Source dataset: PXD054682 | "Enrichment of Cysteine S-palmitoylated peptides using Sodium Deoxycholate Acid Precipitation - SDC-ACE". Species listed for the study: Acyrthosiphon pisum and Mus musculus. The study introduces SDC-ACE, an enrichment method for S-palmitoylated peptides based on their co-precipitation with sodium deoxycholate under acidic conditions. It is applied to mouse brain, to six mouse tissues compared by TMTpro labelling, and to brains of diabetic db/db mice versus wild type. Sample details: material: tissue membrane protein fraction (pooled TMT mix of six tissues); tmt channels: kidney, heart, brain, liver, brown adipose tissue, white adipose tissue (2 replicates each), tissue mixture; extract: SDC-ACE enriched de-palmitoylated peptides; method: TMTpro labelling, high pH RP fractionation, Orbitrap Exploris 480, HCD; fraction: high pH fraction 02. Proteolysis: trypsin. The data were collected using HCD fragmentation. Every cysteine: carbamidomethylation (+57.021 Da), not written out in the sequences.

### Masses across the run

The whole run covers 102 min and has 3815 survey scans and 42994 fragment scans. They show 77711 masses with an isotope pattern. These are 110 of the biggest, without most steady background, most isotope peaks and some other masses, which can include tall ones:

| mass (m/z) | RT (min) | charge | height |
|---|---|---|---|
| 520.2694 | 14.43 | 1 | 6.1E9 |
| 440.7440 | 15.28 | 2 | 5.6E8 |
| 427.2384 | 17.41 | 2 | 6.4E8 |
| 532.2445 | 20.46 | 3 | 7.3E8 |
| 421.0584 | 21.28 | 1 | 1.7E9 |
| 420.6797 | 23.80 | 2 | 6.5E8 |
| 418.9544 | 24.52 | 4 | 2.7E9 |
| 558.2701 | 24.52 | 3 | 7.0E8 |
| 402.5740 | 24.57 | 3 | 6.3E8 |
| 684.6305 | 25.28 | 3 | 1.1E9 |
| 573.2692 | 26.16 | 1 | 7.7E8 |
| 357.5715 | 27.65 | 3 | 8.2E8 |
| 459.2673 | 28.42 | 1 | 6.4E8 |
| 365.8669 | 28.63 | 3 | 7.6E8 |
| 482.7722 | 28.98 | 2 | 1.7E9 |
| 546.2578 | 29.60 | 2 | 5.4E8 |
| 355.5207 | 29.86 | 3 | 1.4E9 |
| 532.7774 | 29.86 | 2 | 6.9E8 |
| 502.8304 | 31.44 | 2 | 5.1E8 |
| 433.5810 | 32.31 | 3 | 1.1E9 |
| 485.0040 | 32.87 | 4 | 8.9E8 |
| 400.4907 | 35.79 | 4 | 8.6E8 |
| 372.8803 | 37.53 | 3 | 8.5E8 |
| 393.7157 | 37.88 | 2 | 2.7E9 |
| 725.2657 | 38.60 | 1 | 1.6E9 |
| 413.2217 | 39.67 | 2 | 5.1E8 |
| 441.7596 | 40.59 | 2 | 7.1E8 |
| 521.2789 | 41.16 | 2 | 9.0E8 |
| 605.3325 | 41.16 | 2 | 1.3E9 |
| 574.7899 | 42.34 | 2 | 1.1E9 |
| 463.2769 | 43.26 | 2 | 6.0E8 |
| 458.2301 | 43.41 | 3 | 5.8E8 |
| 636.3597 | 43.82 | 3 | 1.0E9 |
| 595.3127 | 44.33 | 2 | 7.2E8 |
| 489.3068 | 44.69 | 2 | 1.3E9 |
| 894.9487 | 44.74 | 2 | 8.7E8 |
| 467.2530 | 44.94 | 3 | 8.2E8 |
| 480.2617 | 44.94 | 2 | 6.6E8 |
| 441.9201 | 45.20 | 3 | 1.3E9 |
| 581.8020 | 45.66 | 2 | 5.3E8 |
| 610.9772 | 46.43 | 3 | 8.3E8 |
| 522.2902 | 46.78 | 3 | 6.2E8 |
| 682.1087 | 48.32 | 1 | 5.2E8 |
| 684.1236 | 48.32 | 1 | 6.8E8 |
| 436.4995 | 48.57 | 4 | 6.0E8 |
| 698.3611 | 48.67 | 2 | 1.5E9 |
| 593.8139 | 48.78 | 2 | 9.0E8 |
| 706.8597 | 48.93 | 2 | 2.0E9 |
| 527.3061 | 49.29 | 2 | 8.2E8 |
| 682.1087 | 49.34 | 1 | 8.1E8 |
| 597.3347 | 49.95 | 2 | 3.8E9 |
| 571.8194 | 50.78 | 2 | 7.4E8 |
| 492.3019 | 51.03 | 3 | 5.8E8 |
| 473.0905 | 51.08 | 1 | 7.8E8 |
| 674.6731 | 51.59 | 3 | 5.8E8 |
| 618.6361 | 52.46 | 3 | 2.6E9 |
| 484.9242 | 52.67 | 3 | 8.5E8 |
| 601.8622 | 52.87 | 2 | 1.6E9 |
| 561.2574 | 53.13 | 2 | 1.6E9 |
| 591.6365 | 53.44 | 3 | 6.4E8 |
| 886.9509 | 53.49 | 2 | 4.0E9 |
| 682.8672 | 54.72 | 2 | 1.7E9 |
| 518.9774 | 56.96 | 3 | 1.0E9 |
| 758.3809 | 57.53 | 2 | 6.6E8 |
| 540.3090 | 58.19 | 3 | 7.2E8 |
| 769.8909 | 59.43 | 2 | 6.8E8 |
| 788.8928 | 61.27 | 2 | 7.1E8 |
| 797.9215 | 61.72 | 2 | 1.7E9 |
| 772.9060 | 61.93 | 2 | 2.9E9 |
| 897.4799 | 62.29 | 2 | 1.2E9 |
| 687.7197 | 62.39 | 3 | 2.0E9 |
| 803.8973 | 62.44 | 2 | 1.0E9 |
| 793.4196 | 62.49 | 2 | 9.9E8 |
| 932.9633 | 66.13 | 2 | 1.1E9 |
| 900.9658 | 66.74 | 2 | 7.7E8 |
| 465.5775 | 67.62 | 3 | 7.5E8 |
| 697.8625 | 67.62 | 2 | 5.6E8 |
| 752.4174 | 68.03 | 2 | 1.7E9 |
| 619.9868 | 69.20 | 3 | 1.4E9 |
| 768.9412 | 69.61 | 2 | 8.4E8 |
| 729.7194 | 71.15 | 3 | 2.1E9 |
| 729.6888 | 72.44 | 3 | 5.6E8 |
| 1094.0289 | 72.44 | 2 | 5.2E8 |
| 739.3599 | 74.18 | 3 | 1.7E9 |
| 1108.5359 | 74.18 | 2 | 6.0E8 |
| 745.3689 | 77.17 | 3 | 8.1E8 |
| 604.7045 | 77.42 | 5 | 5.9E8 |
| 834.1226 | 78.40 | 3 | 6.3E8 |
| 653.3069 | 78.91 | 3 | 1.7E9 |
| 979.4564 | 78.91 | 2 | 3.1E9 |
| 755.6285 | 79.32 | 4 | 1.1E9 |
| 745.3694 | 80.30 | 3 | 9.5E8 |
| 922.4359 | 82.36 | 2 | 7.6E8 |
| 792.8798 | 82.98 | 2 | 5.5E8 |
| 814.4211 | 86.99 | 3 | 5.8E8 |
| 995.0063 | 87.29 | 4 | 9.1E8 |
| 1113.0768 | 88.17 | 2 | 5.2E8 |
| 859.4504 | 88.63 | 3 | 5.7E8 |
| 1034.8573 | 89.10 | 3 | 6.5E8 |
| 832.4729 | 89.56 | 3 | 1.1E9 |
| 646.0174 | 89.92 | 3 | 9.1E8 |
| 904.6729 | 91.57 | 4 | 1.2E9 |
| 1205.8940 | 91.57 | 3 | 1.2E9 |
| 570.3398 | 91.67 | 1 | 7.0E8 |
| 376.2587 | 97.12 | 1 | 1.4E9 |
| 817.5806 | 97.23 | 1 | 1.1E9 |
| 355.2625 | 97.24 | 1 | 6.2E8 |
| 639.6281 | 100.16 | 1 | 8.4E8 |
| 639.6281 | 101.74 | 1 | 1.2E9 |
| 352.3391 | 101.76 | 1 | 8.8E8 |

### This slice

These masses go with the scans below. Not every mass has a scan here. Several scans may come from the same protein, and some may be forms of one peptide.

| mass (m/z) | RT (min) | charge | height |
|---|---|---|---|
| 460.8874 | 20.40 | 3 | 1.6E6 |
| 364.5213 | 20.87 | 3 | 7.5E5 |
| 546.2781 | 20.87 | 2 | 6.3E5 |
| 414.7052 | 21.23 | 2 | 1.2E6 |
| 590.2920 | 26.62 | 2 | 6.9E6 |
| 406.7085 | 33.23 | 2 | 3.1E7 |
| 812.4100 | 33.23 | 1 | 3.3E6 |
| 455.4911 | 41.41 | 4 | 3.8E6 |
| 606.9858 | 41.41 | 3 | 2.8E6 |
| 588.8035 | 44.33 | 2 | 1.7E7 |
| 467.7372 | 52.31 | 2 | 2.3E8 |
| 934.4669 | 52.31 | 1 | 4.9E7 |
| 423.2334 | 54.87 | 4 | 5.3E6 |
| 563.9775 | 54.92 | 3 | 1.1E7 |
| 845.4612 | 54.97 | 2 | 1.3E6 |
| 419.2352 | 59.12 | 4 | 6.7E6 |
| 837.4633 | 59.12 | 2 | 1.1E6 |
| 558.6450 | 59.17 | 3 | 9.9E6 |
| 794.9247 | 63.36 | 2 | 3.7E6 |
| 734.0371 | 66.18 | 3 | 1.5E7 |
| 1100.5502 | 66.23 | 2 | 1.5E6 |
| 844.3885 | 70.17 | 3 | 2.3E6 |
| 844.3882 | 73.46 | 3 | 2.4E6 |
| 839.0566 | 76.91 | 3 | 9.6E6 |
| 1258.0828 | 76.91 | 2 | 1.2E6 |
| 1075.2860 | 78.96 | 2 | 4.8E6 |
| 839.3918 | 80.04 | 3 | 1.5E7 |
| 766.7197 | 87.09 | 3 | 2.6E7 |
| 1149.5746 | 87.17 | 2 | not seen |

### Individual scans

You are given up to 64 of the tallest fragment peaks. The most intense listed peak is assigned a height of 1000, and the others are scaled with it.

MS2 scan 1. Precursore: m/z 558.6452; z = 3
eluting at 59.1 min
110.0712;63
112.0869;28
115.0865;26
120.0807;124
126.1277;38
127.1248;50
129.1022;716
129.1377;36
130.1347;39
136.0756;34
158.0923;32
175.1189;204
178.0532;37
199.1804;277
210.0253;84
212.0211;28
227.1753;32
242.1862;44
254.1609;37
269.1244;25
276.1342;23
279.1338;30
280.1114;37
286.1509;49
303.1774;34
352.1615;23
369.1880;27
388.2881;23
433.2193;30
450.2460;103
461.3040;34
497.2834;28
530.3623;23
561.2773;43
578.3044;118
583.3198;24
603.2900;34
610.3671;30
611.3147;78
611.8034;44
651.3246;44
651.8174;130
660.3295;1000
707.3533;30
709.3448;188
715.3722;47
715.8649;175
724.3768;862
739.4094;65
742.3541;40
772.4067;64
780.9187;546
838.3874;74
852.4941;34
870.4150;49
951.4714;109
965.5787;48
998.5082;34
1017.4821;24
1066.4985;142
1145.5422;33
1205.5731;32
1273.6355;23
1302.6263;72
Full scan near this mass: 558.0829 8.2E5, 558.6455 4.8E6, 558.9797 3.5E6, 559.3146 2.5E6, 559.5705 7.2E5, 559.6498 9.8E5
Proposed peptides:
1. LLKPRDLEMQFQR (99%)
Fragment annotation:
112.0869	imm. R-NH3
120.0807	imm. F
158.0923	y1-NH3
175.1189	y1
199.1804	a2
227.1753	b2
242.1862	internal LK
254.1609	internal PR
276.1342	internal QF
286.1509	y2-NH3
303.1774	y2
369.1880	internal PRD
433.2193	y3-NH3
450.2460	y3
497.2834	internal KPRD
561.2773	y4-NH3
578.3044	y4
603.2900	y9-NH3²⁺
611.3147	internal PRDLE
611.8034	y9²⁺
651.3246	y10-H2O²⁺
651.8174	y10-NH3²⁺
660.3295	y10²⁺
709.3448	y5
715.3722	y11-H2O²⁺
715.8649	y11-NH3²⁺
724.3768	y11²⁺
742.3541	internal PRDLEM
772.4067	y12-NH3²⁺
780.9187	y12²⁺
838.3874	y6
951.4714	y7
965.5787	b8
1066.4985	y8
1205.5731	y9-NH3
1302.6263	y10-NH3

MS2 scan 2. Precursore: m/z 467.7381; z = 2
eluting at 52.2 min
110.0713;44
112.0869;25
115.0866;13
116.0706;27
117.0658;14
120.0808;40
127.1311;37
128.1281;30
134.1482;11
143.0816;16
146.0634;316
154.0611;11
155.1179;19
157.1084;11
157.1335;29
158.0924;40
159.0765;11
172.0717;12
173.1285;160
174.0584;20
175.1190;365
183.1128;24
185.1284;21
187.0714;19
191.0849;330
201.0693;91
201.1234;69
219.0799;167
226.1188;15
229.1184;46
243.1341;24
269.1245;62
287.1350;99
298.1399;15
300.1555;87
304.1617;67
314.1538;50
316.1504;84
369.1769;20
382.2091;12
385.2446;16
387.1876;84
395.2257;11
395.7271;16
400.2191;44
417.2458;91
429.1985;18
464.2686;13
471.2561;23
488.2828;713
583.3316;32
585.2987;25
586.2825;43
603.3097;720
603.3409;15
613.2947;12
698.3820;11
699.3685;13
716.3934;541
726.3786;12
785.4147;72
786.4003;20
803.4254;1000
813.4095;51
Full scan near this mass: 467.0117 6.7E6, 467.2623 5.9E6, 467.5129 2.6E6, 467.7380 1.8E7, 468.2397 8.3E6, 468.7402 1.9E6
Proposed peptides:
1. MSLDAIER (99%)
Fragment annotation:
112.0869	imm. R-NH3
157.1084	y1-H2O
157.1335	internal AI-CO
158.0924	y1-NH3
159.0765	internal DA-CO
173.1285	internal SL-CO
175.1190	y1
183.1128	internal SL-H2O
185.1284	internal AI
187.0714	internal DA
191.0849	a2
201.0693	b2-H2O
201.1234	internal SL
219.0799	b2
229.1184	internal LD
243.1341	internal IE
287.1350	y2-NH3
298.1399	internal SLD-H2O
300.1555	internal LDA
304.1617	y2
314.1538	b3-H2O
316.1504	internal SLD
387.1876	internal SLDA
400.2191	y3-NH3
417.2458	y3
429.1985	internal DAIE
471.2561	y4-NH3
488.2828	y4
585.2987	y5-H2O
586.2825	y5-NH3
603.3097	y5
698.3820	y6-H2O
699.3685	y6-NH3
716.3934	y6
785.4147	y7-H2O
786.4003	y7-NH3
803.4254	y7

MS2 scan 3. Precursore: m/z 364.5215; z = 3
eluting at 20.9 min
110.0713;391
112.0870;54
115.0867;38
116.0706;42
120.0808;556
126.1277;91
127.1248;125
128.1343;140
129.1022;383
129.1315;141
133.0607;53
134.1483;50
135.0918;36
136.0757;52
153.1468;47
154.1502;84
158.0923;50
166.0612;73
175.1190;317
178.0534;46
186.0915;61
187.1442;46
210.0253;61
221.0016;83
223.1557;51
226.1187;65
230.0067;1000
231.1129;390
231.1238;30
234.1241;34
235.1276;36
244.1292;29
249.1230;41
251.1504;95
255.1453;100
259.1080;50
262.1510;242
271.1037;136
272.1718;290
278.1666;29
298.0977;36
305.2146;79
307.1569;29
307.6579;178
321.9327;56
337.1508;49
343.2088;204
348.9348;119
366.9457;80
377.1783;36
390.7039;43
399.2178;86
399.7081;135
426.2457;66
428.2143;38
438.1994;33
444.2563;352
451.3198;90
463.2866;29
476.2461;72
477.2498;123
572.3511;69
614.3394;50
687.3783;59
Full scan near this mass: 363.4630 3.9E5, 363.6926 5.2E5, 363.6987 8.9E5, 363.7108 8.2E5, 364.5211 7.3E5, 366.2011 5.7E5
Proposed peptides:
1. EFQDKTAPR (99%)
Fragment annotation:
112.0870	imm. R-NH3
120.0808	imm. F
158.0923	y1-NH3
175.1190	y1
249.1230	a2
255.1453	y2-NH3
259.1080	b2-H2O
272.1718	y2
278.1666	y5-NH3²⁺
343.2088	y3
377.1783	a3
399.2178	y7-H2O²⁺
399.7081	y7-NH3²⁺
426.2457	y4-H2O
444.2563	y4
572.3511	y5
687.3783	y6

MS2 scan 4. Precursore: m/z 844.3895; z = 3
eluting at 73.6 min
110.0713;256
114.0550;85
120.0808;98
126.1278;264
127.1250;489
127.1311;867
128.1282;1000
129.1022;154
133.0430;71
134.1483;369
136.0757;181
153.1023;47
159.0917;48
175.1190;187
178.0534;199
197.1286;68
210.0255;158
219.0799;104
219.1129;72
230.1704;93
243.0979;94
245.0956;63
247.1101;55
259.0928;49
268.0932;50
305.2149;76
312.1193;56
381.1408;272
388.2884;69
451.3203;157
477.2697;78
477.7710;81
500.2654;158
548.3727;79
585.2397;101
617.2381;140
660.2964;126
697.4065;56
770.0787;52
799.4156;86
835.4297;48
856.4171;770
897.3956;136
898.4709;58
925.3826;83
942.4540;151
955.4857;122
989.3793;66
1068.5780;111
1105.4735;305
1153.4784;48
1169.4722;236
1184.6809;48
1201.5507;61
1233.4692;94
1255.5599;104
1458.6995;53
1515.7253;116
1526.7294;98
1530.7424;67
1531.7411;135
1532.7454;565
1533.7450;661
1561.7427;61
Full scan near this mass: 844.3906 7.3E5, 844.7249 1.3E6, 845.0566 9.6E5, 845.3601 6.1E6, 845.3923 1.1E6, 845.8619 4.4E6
Proposed peptides:
1. EEIKPVMALGMVPM[Oxidation]CSYQM[Oxidation]ER (90%)
Fragment annotation:
133.0430	imm. C(cam)
136.0757	imm. Y
175.1190	y1
259.0928	b2
500.2654	b4
585.2397	y9-CH4SO²⁺
617.2381	y9²⁺
898.4709	b8
925.3826	y7-CH4SO
989.3793	y7
1068.5780	b10
1169.4722	y9-CH4SO
1201.5507	y20²⁺
1233.4692	y9

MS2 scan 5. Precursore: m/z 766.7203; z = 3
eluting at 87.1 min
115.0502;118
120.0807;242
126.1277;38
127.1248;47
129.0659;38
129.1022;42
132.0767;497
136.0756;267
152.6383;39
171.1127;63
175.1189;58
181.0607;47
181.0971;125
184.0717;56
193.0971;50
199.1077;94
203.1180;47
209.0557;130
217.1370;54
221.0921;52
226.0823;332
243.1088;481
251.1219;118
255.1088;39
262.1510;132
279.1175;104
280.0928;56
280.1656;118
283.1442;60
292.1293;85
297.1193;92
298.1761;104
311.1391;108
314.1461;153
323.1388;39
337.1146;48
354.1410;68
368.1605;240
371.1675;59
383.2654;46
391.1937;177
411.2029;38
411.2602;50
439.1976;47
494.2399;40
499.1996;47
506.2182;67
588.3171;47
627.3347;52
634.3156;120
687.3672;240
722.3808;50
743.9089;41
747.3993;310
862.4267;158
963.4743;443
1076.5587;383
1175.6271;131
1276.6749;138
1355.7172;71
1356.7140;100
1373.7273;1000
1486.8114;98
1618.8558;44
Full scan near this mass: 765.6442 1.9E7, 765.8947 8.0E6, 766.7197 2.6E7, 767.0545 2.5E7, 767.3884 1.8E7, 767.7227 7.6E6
Proposed peptides:
1. NQAGYFMLPTVITDIKDESR (99%)
Fragment annotation:
120.0807	imm. F
129.0659	internal AG
136.0756	imm. Y
171.1127	internal PT-CO
175.1189	y1
181.0971	internal PT-H2O
193.0971	internal GY-CO
199.1077	internal PT
221.0921	internal GY
226.0823	b2-NH3
243.1088	b2
251.1219	internal FM-CO
262.1510	y2
279.1175	internal FM
280.1656	internal PTV-H2O
283.1442	internal YF-CO
292.1293	internal AGY
297.1193	b3-NH3
298.1761	internal PTV
311.1391	internal YF
314.1461	b3
354.1410	b4-NH3
368.1605	internal GYF
371.1675	b4
391.1937	y3
411.2602	internal LPTV
439.1976	internal AGYF
499.1996	internal GYFM
506.2182	y4
588.3171	y10²⁺
627.3347	internal PTVITD
634.3156	y5
687.3672	y12²⁺
743.9089	y13²⁺
747.3993	y6
862.4267	y7
963.4743	y8
1076.5587	y9
1175.6271	y10
1276.6749	y11
1355.7172	y12-H2O
1356.7140	y12-H2O M+1
1373.7273	y12
1486.8114	y13

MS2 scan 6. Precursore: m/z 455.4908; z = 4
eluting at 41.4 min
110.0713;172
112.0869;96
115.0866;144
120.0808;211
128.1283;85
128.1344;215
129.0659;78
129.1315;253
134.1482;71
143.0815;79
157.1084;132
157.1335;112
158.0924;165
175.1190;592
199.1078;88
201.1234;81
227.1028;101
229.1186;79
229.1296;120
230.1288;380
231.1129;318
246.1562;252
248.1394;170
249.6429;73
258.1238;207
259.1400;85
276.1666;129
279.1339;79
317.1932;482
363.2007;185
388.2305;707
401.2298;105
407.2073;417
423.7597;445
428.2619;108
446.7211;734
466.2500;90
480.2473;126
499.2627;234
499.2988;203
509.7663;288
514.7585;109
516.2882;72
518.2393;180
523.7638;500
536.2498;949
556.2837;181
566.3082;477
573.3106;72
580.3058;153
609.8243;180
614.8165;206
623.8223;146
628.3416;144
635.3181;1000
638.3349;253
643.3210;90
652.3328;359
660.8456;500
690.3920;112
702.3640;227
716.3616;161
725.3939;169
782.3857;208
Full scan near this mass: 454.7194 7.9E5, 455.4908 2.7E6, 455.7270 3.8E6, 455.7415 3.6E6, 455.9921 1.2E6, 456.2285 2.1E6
Proposed peptides:
1. RPFLCRESLSGQAAAR (99%)
Fragment annotation:
112.0869	imm. R-NH3
120.0808	imm. F
157.1084	y1-H2O
158.0924	y1-NH3
175.1190	y1
229.1296	y2-NH3
246.1562	y2
317.1932	y3
388.2305	y4
401.2298	b3
480.2473	b7²⁺
499.2627	y5-NH3
514.7585	b8-H2O²⁺
516.2882	y5
518.2393	internal PFLC
523.7638	b8²⁺
556.2837	y6-NH3
573.3106	y6
580.3058	b9²⁺
614.8165	b10-H2O²⁺
623.8223	b10²⁺
643.3210	y7-NH3
652.3328	b11²⁺
716.3616	b12²⁺

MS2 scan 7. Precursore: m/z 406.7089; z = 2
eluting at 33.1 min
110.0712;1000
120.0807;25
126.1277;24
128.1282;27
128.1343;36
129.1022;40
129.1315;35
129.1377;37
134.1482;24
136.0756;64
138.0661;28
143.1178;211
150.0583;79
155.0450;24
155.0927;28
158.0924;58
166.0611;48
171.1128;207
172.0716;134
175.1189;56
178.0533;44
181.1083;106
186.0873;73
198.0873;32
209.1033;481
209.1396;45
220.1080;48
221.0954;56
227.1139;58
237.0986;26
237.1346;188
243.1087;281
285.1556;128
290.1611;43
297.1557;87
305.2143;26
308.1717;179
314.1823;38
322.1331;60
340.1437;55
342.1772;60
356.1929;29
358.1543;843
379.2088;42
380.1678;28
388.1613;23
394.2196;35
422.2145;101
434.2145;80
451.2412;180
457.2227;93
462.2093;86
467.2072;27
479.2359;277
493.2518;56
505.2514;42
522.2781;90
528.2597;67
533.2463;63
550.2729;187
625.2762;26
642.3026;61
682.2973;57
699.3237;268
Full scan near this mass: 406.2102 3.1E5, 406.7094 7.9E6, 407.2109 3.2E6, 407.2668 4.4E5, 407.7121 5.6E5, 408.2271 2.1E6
Proposed peptides:
1. LGNAVHAM (99%)
Fragment annotation:
110.0712	imm. H
143.1178	a2
150.0583	y1
158.0924	internal NA-CO
171.1128	b2
172.0716	internal GN
181.1083	internal HA-CO
186.0873	internal NA
209.1033	internal HA
209.1396	internal VH-CO
221.0954	y2
237.1346	internal VH
243.1087	internal GNA
285.1556	b3
308.1717	internal AVH
340.1437	y3-H2O
342.1772	internal GNAV
356.1929	b4
358.1543	y3
379.2088	internal AVHA
422.2145	internal NAVH
457.2227	y4
528.2597	y5
625.2762	y6-NH3
642.3026	y6
682.2973	y7-NH3
699.3237	y7

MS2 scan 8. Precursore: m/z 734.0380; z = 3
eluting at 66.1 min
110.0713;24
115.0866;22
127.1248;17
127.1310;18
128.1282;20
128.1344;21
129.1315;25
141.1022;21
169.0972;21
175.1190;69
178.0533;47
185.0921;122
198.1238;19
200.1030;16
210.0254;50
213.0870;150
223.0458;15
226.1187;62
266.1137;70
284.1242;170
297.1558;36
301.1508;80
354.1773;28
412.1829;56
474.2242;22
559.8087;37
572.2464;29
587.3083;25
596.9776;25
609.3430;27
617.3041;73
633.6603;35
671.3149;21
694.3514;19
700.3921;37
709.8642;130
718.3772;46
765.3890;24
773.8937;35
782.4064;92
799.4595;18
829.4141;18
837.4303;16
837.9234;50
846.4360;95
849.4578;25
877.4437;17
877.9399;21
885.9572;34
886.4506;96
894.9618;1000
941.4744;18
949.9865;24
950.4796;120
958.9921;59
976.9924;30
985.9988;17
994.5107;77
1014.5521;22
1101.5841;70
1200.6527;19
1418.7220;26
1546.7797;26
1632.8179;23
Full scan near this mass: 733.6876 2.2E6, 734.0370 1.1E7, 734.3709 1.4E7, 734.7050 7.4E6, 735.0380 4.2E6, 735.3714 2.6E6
Proposed peptides:
1. DPAQPQQW[Dioxidation]VSSQVLLCRR (90%)
Fragment annotation:
141.1022	internal PA-CO
169.0972	internal PA
175.1190	y1
185.0921	a2
198.1238	internal QP-CO
200.1030	internal AQ
213.0870	b2
226.1187	internal QP
266.1137	b3-H2O
284.1242	b3
297.1558	internal PAQ
354.1773	internal QPQ
412.1829	b4
474.2242	y3-NH3
559.8087	y9²⁺
572.2464	internal PQQW[Dioxidation]
587.3083	y4-NH3
609.3430	y10²⁺
671.3149	internal PQQW[Dioxidation]V
700.3921	y5-NH3
709.8642	y11-NH3²⁺
718.3772	y11²⁺
773.8937	y12-NH3²⁺
782.4064	y12²⁺
799.4595	y6-NH3
837.4303	y13-H2O²⁺
837.9234	y13-NH3²⁺
846.4360	y13²⁺
885.9572	y14-H2O²⁺
886.4506	y14-NH3²⁺
894.9618	y14²⁺
949.9865	y15-H2O²⁺
950.4796	y15-NH3²⁺
958.9921	y15²⁺
985.9988	y16-NH3²⁺
994.5107	y16²⁺
1014.5521	y8-NH3
1101.5841	y9-NH3
1200.6527	y10-NH3
1418.7220	y11-NH3
1546.7797	y12-NH3

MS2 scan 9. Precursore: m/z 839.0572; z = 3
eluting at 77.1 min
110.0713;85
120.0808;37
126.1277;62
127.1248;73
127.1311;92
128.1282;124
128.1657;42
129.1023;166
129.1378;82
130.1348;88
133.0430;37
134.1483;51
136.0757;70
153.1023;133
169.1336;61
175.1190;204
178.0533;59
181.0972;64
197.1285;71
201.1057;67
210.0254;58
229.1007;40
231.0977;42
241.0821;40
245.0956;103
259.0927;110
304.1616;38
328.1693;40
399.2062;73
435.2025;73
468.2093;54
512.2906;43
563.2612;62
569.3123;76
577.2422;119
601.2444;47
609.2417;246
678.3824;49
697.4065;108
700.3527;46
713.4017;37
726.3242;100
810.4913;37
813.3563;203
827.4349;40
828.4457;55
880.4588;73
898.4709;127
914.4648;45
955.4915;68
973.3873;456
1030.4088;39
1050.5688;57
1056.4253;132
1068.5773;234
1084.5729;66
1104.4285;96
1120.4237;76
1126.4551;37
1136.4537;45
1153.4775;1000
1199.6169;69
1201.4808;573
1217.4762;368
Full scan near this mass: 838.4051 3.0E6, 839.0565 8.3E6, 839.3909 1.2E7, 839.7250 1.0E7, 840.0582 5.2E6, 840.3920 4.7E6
Compared with scan 4, the neutral mass is about 16.00 Da lighter. Recurring here: that scan's b2, b8, b10 and y1. Shifted by that mass, divided by the ion's charge: that scan's y7 to 973.3873, y9 to 1217.4762, y9²⁺ to 609.2417.
Proposed peptides:
1. EEIKPVMALGMVPM[Oxidation]CSYQMER (95%)
Fragment annotation:
133.0430	imm. C(cam)
136.0757	imm. Y
175.1190	y1
231.0977	a2
241.0821	b2-H2O
259.0927	b2
304.1616	y2
328.1693	internal PVM
399.2062	internal PVMA
435.2025	y3
512.2906	internal PVMAL
563.2612	y4
569.3123	internal PVMALG
577.2422	y9-CH4SO²⁺
609.2417	y9²⁺
678.3824	b6-H2O
726.3242	y5
813.3563	y6
827.4349	b7
880.4588	b8-H2O
898.4709	b8
973.3873	y7
1050.5688	b10-H2O
1056.4253	y8-CH4SO
1068.5773	b10
1120.4237	y8
1153.4775	y9-CH4SO
1199.6169	b11
1217.4762	y9

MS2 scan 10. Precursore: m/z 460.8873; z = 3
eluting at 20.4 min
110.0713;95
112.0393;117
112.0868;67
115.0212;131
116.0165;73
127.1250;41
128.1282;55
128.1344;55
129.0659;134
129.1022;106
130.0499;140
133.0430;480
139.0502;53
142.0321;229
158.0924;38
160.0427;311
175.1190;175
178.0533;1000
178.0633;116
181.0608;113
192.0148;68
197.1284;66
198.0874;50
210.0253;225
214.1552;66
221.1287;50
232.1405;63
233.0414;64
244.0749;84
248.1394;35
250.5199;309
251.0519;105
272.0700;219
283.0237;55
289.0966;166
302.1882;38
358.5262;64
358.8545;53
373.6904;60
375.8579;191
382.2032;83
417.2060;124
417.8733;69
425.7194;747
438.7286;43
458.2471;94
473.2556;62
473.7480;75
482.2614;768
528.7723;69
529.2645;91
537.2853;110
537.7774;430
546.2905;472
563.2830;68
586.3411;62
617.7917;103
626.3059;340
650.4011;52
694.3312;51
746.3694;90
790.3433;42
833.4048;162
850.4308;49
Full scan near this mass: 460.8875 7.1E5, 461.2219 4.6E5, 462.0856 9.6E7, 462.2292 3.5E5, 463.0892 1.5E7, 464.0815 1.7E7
Proposed peptides:
1. [Acetyl]-SCQISCKSRGR (99%)
Fragment annotation:
112.0868	imm. R-NH3
130.0499	b1
133.0430	imm. C(cam)
158.0924	y1-NH3
175.1190	y1
232.1405	y2
272.0700	b2-H2O
289.0966	internal CQ
302.1882	y5²⁺
373.6904	y6-NH3²⁺
382.2032	y6²⁺
417.2060	y7-NH3²⁺
417.8733	y10³⁺
425.7194	y7²⁺
458.2471	y4-NH3
473.2556	y8-H2O²⁺
473.7480	y8-NH3²⁺
482.2614	y8²⁺
537.2853	y9-H2O²⁺
537.7774	y9-NH3²⁺
546.2905	y9²⁺
586.3411	y5-NH3
617.7917	y10-NH3²⁺
626.3059	y10²⁺
746.3694	y6-NH3
833.4048	y7-NH3
850.4308	y7

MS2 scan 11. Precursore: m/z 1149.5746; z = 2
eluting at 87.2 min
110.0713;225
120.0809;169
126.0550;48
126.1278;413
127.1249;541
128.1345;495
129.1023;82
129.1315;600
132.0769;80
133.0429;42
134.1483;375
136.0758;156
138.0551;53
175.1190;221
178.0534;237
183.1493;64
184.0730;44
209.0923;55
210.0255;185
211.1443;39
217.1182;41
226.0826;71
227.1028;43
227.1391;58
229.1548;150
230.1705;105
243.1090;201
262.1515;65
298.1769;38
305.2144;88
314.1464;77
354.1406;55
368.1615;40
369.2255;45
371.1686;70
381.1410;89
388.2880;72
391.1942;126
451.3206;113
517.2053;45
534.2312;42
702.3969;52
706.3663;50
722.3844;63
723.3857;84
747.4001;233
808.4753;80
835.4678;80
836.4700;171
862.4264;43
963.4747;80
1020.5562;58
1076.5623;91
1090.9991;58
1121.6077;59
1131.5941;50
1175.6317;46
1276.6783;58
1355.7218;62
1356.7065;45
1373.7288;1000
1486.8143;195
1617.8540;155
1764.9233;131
The same neutral mass as scan 5, at another charge and at about the same time. The peaks in common include that scan's y6, y7, y8, y9, y10, y11, y12 and y13.
Proposed peptides:
1. NQAGYFMLPTVITDIKDESR (99%)
Fragment annotation:
120.0809	imm. F
136.0758	imm. Y
175.1190	y1
226.0826	b2-NH3
243.1090	b2
262.1515	y2
298.1769	internal PTV
314.1464	b3
354.1406	b4-NH3
368.1615	internal GYF
371.1686	b4
391.1942	y3
517.2053	b5-NH3
534.2312	b5
747.4001	y6
862.4264	y7
963.4747	y8
1076.5623	y9
1175.6317	y10
1276.6783	y11
1355.7218	y12-H2O
1356.7065	y12-NH3
1373.7288	y12
1486.8143	y13
1617.8540	y14
1764.9233	y15

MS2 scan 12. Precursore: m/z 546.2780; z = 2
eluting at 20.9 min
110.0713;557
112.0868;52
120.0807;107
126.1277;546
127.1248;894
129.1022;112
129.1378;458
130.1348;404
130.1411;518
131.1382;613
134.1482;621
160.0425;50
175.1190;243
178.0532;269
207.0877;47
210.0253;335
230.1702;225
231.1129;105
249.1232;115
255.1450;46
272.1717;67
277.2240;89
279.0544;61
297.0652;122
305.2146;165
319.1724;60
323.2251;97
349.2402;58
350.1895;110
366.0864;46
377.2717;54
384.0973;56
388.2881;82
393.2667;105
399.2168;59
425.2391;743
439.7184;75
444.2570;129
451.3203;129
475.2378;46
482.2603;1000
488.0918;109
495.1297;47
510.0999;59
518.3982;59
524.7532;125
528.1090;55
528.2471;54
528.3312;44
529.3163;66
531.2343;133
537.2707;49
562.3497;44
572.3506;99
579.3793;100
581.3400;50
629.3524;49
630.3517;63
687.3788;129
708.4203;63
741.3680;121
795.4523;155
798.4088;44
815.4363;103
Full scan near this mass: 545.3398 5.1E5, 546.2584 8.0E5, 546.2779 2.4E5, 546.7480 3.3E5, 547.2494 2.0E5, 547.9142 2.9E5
The same neutral mass as scan 3, in a different charge state and at about the same time. Shared peaks include that scan's y1, y2, y4, y5 and y6.
Proposed peptides:
1. EFQDKTAPR (90%)
Fragment annotation:
112.0868	imm. R-NH3
120.0807	imm. F
175.1190	y1
249.1232	a2
255.1450	y2-NH3
272.1717	y2
399.2168	y7-H2O²⁺
444.2570	y4
537.2707	precursor-H2O²⁺
572.3506	y5
687.3788	y6
798.4088	y7-NH3
815.4363	y7

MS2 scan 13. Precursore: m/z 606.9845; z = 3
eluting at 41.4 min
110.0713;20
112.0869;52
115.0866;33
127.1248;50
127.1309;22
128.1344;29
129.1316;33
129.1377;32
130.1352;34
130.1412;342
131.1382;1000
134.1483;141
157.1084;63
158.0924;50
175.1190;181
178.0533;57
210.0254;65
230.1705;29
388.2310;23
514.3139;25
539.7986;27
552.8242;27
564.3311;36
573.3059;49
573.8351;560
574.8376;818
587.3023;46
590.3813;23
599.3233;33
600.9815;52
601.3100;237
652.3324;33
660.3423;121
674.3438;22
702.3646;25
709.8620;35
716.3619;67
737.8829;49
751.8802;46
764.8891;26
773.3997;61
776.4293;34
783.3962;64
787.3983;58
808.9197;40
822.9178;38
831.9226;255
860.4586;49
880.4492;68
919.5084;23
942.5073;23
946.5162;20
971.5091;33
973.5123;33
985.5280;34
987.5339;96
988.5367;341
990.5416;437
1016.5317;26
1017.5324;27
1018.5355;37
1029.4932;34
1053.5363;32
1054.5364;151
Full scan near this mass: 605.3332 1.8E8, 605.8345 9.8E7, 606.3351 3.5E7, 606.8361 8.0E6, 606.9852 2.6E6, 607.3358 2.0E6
The same neutral mass as scan 6, in a different charge state and at about the same time. Shared peaks include scan 6's b11²⁺, b12²⁺, y1, y4 and y6.
Proposed peptides:
1. RPFLCRESLSGQAAAR (99%)
Fragment annotation:
112.0869	imm. R-NH3
157.1084	y1-H2O
158.0924	y1-NH3
175.1190	y1
388.2310	y4
514.3139	b4
573.3059	y6
600.9815	precursor-H2O³⁺
601.3100	precursor-NH3³⁺
652.3324	b11²⁺
660.3423	y7
674.3438	b5
709.8620	y13²⁺
716.3619	b12²⁺
751.8802	b13²⁺
783.3962	y14²⁺
787.3983	b14²⁺
822.9178	b15²⁺
831.9226	y15²⁺
860.4586	y9
1029.4932	b8-NH3

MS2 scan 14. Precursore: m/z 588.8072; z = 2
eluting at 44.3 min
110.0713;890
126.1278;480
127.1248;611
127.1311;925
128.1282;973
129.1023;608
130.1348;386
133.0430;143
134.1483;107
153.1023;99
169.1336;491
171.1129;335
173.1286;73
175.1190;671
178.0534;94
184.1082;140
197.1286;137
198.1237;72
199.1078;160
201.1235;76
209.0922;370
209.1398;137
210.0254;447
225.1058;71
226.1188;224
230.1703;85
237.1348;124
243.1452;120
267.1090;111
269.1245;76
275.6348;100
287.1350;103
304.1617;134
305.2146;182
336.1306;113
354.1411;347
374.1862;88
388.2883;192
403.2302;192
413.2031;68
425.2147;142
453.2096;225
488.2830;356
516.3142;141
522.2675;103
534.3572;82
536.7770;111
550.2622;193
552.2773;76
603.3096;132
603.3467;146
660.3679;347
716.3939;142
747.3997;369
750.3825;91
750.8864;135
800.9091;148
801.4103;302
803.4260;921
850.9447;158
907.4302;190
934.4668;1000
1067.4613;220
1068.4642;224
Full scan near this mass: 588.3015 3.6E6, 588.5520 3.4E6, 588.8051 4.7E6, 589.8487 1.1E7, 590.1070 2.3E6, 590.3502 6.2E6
Compared with scan 2, the neutral mass is about 242.14 Da heavier. Shared peaks include scan 2's y1, y2, y4, y5, y6 and y7.
Proposed peptides:
1. NKMSLDAIER (99%)
Fragment annotation:
175.1190	y1
226.1188	b2-NH3
243.1452	b2
287.1350	y2-NH3
304.1617	y2
374.1862	b3
488.2830	y4
603.3096	y5
716.3939	y6
803.4260	y7
934.4668	y8

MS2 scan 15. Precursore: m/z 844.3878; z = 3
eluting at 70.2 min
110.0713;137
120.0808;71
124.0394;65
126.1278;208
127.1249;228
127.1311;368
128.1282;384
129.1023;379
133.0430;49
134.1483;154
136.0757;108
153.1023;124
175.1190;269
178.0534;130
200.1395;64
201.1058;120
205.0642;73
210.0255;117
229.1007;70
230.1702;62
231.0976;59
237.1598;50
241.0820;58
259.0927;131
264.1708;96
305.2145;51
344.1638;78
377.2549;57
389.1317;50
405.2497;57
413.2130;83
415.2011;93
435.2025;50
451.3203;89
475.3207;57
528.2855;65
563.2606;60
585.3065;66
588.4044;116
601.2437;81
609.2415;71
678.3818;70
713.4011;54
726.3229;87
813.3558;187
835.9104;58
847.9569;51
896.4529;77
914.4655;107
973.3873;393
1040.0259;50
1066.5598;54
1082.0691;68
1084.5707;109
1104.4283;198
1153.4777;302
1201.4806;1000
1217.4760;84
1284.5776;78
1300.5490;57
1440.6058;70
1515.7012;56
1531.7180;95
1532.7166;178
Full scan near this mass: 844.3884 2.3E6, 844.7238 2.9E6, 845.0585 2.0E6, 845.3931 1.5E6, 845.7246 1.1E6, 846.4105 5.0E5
Relative to scan 9, the neutral mass is about 15.99 Da heavier. Shared peaks include scan 9's b2, y1, y3, y4, y5, y6 and y7. Moved by the same mass: that scan's b8 to 914.4655, b10 to 1084.5707.
Proposed peptides:
1. EEIKPVM[Oxidation]ALGM[Oxidation]VPMCSYQMER (99%)
Fragment annotation:
133.0430	imm. C(cam)
136.0757	imm. Y
175.1190	y1
231.0976	a2
241.0820	b2-H2O
259.0927	b2
344.1638	internal PVM[Oxidation]
389.1317	internal PMC
413.2130	b7-H2O²⁺
415.2011	internal PVM[Oxidation]A
435.2025	y3
528.2855	internal PVM[Oxidation]AL
563.2606	y4
585.3065	internal PVM[Oxidation]ALG
601.2437	y9²⁺
678.3818	b6-H2O
726.3229	y5
813.3558	y6
896.4529	b8-H2O
914.4655	b8
973.3873	y7
1066.5598	b10-H2O
1084.5707	b10
1104.4283	y8
1201.4806	y9
1300.5490	y10
1440.6058	y12-CH4SO

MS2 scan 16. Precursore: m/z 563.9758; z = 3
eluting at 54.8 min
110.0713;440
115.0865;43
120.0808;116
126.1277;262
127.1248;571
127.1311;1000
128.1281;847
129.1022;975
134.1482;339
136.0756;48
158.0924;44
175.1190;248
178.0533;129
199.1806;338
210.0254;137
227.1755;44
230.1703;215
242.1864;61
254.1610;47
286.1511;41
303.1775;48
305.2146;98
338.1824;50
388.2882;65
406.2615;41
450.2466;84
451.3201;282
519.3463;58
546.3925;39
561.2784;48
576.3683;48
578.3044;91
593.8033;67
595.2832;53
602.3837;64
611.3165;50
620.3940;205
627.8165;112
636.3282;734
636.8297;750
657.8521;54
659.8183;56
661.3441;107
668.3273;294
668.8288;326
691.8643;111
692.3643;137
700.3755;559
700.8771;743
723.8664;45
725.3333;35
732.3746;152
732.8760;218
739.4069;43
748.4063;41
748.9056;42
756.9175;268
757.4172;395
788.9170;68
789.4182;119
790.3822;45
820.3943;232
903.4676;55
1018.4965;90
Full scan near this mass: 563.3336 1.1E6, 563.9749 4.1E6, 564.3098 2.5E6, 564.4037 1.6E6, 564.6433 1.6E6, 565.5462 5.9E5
Against scan 1, this peptide measures about 15.99 Da heavier. The peaks in common include scan 1's b2, y1, y2, y3 and y4. Shifted by that mass, divided by the ion's charge: that scan's y5 to 725.3333, y10²⁺ to 668.3273, y11²⁺ to 732.3746, y12²⁺ to 788.9170.
Proposed peptides:
1. LLKPRDLEM[Oxidation]QFQR (90%)
Fragment annotation:
120.0808	imm. F
158.0924	y1-NH3
175.1190	y1
199.1806	a2
227.1755	b2
286.1511	y2-NH3
303.1775	y2
450.2466	y3
561.2784	y4-NH3
578.3044	y4
636.3282	y10-CH4SO²⁺
636.8297	y10-CH4SO²⁺ M+1
659.8183	y10-NH3²⁺
661.3441	y5-CH4SO
668.3273	y10²⁺
668.8288	y10²⁺ M+1
700.3755	y11-CH4SO²⁺
700.8771	y11-CH4SO²⁺ M+1
723.8664	y11-NH3²⁺
725.3333	y5
732.3746	y11²⁺
732.8760	y11²⁺ M+1
756.9175	y12-CH4SO²⁺
757.4172	y12-CH4SO²⁺ M+1
788.9170	y12²⁺
789.4182	y12²⁺ M+1
790.3822	y6-CH4SO
903.4676	y7-CH4SO
1018.4965	y8-CH4SO

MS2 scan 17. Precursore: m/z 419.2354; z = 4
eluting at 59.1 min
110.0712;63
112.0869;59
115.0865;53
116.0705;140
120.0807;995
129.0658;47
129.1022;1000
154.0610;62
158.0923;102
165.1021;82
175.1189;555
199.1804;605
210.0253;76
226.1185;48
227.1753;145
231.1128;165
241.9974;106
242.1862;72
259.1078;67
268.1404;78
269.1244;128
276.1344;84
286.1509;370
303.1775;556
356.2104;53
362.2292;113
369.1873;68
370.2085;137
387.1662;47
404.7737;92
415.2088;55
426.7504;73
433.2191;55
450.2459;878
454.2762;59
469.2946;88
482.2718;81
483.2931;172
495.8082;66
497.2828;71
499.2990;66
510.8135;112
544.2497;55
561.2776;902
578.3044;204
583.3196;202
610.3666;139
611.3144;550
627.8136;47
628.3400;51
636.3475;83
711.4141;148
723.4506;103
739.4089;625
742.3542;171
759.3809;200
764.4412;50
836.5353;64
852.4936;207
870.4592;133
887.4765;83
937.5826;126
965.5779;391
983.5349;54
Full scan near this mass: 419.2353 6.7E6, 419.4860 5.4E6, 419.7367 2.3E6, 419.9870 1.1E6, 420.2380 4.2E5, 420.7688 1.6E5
The same neutral mass as scan 1, in a different charge state and at about the same time. Recurring here: scan 1's b2, b8, y1, y2, y3 and y4.
Proposed peptides:
1. LLKPRDLEMQFQR (99%)
Fragment annotation:
112.0869	imm. R-NH3
120.0807	imm. F
158.0923	y1-NH3
175.1189	y1
199.1804	a2
227.1753	b2
242.1862	internal LK
276.1344	internal QF
286.1509	y2-NH3
303.1775	y2
362.2292	b6²⁺
369.1873	internal PRD
433.2191	y3-NH3
450.2459	y3
482.2718	internal PRDL
483.2931	b8²⁺
497.2828	internal KPRD
561.2776	y4-NH3
578.3044	y4
611.3144	internal PRDLE
723.4506	b6
742.3542	internal PRDLEM
836.5353	b7
937.5826	a8
965.5779	b8

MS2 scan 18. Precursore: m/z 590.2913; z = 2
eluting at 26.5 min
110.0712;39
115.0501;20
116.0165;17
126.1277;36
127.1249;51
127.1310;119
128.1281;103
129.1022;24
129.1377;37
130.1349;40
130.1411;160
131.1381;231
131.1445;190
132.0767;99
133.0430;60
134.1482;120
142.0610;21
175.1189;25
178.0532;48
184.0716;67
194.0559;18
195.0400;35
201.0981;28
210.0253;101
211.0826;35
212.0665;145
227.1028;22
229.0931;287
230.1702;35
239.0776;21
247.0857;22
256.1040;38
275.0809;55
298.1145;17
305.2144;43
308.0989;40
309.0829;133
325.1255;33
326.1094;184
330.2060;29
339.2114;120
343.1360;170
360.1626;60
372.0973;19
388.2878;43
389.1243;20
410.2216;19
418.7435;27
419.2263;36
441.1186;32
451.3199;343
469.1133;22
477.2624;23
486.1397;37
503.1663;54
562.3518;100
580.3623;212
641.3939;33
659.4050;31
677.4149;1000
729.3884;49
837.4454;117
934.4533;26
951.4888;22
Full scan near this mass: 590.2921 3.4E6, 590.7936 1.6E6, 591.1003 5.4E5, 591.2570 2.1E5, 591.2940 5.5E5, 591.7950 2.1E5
Proposed peptides: unidentified

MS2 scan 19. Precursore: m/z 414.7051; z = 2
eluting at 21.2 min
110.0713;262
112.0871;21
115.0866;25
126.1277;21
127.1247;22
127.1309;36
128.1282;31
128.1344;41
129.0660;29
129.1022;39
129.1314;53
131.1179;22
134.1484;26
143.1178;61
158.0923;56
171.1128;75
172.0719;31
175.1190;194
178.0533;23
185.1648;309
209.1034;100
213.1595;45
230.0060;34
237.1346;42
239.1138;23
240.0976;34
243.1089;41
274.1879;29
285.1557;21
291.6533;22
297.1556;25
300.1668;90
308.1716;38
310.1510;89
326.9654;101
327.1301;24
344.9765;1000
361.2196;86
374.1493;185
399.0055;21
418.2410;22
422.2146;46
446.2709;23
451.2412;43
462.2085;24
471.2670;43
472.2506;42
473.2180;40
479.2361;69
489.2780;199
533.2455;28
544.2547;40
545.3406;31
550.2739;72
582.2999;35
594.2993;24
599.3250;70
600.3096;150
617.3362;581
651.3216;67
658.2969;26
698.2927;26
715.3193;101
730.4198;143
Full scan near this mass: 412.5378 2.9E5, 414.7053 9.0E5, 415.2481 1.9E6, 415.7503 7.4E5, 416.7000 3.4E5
Compared with scan 7, this peptide measures about 15.99 Da heavier. Recurring here: that scan's b2 and b3. Moved by the same mass: scan 7's y3 to 374.1493, y4 to 473.2180, y5 to 544.2547, y6 to 658.2969, y7 to 715.3193.
Proposed peptides:
1. LGNAVHAM[Oxidation] (80%)
Fragment annotation:
110.0713	imm. H
143.1178	a2
171.1128	b2
285.1557	b3
310.1510	y3-CH4SO
374.1493	y3
473.2180	y4
544.2547	y5
594.2993	y6-CH4SO
651.3216	y7-CH4SO
658.2969	y6
698.2927	y7-NH3
715.3193	y7

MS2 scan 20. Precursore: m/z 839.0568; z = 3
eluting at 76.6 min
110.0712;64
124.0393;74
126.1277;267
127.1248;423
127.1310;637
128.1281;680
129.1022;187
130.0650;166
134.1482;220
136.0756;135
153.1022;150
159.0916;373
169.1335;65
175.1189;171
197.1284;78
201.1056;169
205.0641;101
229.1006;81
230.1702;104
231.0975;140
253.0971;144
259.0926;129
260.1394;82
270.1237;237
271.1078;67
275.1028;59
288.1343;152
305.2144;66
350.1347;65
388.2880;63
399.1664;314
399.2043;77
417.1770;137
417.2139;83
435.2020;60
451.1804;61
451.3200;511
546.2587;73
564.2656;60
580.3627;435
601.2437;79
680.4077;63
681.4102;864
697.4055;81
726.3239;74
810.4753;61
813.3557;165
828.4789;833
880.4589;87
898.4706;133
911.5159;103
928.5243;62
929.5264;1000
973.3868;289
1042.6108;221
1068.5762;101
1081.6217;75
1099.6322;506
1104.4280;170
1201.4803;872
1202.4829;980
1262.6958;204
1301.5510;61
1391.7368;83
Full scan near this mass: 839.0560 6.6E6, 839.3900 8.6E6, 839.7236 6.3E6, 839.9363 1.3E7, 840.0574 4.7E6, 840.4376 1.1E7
Same precursor as scan 9. A modification may sit on another residue here, which would move the fragments between the two sites. The peaks in common include scan 9's b2, b8, b10, y1, y3, y5, y6 and y7.
Proposed peptides:
1. EEIKPVMALGM[Oxidation]VPMCSYQMER (99%)
Fragment annotation:
136.0756	imm. Y
175.1189	y1
231.0975	a2
259.0926	b2
435.2020	y3
601.2437	y9²⁺
726.3239	y5
813.3557	y6
880.4589	b8-H2O
898.4706	b8
973.3868	y7
1068.5762	b10
1104.4280	y8
1201.4803	y9
1202.4829	y9 M+1

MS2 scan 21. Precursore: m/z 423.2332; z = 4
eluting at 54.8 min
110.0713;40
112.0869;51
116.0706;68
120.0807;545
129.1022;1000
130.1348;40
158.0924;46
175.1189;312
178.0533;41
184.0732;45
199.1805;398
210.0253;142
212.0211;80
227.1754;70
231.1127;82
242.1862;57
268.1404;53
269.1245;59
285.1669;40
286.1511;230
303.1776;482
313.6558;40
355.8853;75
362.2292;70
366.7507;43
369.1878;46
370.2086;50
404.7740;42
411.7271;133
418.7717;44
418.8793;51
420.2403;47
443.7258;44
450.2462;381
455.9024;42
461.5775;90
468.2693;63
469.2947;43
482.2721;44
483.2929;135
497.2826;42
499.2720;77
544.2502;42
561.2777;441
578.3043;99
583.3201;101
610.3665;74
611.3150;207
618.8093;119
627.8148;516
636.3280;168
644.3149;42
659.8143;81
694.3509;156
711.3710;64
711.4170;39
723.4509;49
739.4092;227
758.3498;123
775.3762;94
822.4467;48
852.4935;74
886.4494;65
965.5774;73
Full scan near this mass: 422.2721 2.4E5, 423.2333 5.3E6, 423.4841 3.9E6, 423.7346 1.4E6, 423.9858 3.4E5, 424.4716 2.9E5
Same neutral mass as scan 16, at another charge and at about the same time. The peaks in common include scan 16's b2, y1, y2, y3 and y4.
Proposed peptides:
1. LLKPRDLEM[Oxidation]QFQR (99%)
Fragment annotation:
112.0869	imm. R-NH3
120.0807	imm. F
158.0924	y1-NH3
175.1189	y1
199.1805	a2
227.1754	b2
242.1862	internal LK
285.1669	y2-H2O
286.1511	y2-NH3
303.1776	y2
362.2292	b6²⁺
369.1878	internal PRD
418.7717	b7²⁺
450.2462	y3
482.2721	internal PRDL
483.2929	b8²⁺
497.2826	internal KPRD
561.2777	y4-NH3
578.3043	y4
611.3150	internal PRDLE
659.8143	y10-NH3²⁺
723.4509	b6
758.3498	internal PRDLEM[Oxidation]
965.5774	b8

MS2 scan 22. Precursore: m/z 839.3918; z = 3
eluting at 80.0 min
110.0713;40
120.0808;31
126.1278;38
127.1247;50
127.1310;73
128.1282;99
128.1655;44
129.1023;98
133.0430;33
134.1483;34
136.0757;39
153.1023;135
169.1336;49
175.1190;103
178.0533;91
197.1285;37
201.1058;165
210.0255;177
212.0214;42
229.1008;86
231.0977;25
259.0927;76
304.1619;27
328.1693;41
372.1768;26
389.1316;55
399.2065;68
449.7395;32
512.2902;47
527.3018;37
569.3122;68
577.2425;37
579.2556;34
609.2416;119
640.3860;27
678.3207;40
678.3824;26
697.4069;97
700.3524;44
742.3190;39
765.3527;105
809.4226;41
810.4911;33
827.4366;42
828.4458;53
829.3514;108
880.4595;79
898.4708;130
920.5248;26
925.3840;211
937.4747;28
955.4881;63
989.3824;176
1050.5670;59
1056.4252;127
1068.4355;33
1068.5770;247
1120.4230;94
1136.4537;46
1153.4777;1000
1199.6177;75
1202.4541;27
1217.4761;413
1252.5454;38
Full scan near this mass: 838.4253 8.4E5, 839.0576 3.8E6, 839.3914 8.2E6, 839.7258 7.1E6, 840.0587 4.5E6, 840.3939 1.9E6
Proposed peptides:
1. EEIKPVMALGMVPMCSYQM[Oxidation]ER as its M+1 isotope (98%)
Fragment annotation:
133.0430	imm. C(cam)
136.0757	imm. Y
175.1190	y1
231.0977	a2
259.0927	b2
304.1619	y2
328.1693	internal PVM
372.1768	b3
389.1316	internal PMC
399.2065	internal PVMA
449.7395	b8²⁺
512.2902	internal PVMAL
569.3122	internal PVMALG
577.2425	y9-CH4SO²⁺
579.2556	y4
609.2416	y9²⁺
678.3207	y5-CH4SO
678.3824	b6-H2O
742.3190	y5
765.3527	y6-CH4SO
809.4226	b7-H2O
827.4366	b7
828.4458	b7 M+1
829.3514	y6
880.4595	b8-H2O
898.4708	b8
925.3840	y7-CH4SO
989.3824	y7
1050.5670	b10-H2O
1056.4252	y8-CH4SO
1068.5770	b10
1120.4230	y8
1153.4777	y9-CH4SO
1199.6177	b11
1217.4761	y9
1252.5454	y10-CH4SO

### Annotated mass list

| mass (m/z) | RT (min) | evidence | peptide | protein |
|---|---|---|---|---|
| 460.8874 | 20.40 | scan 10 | [Acetyl]-SCQISCKSRGR | KRT2 of Homo sapiens (or a close relative), a contaminant |
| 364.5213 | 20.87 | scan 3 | EFQDKTAPR | Cpt1b |
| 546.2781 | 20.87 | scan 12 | EFQDKTAPR | Cpt1b |
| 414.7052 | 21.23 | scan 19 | LGNAVHAM[Oxidation] (uncertain) | Cpt1b, if the peptide is right |
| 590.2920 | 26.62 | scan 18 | no label | - |
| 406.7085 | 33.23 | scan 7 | LGNAVHAM | Cpt1b |
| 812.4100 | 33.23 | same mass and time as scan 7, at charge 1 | LGNAVHAM | Cpt1b |
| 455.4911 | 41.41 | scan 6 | RPFLCRESLSGQAAAR | Uqcrfs1 |
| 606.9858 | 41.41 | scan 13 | RPFLCRESLSGQAAAR | Uqcrfs1 |
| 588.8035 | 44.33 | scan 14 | NKMSLDAIER | Cpt1b |
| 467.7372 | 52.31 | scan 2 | MSLDAIER | Cpt1b |
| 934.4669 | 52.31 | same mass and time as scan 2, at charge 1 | MSLDAIER | Cpt1b |
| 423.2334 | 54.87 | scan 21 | LLKPRDLEM[Oxidation]QFQR | Cpt1b |
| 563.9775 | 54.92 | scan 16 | LLKPRDLEM[Oxidation]QFQR | Cpt1b |
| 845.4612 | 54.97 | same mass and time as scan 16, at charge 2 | LLKPRDLEM[Oxidation]QFQR | Cpt1b |
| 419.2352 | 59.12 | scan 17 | LLKPRDLEMQFQR | Cpt1b |
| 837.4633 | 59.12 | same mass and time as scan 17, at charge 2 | LLKPRDLEMQFQR | Cpt1b |
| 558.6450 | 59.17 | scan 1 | LLKPRDLEMQFQR | Cpt1b |
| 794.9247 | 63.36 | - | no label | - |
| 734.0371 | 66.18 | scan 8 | DPAQPQQW[Dioxidation]VSSQVLLCRR | Tmem201 |
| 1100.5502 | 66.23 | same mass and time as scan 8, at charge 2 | DPAQPQQW[Dioxidation]VSSQVLLCRR | Tmem201 |
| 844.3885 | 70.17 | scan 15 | EEIKPVM[Oxidation]ALGM[Oxidation]VPMCSYQMER | Cpt1b |
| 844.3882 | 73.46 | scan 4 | EEIKPVMALGMVPM[Oxidation]CSYQM[Oxidation]ER | Cpt1b |
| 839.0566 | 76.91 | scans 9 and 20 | EEIKPVMALGM[Oxidation]VPMCSYQMER | Cpt1b |
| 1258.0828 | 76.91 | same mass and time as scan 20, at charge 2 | EEIKPVMALGM[Oxidation]VPMCSYQMER | Cpt1b |
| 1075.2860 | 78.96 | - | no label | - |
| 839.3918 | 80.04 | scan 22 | EEIKPVMALGMVPMCSYQM[Oxidation]ER as its M+1 isotope | Cpt1b |
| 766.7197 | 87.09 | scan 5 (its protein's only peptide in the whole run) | NQAGYFMLPTVITDIKDESR | Aldh8a1 (rests on one peptide) |
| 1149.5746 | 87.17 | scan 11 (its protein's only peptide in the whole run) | NQAGYFMLPTVITDIKDESR | Aldh8a1 (rests on one peptide) |

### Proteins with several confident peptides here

- Scans 1, 2, 3, 4, 7, 9, 12, 14, 15, 16, 17, 20, 21 and 22: 6 peptides of Carnitine O-palmitoyltransferase 1, muscle isoform (Cpt1b, Q924X2). These scans cover residues 210-218, 274-281, 291-311, 354-366 and 405-414 of its 772 residues. Scan 19 may belong here too.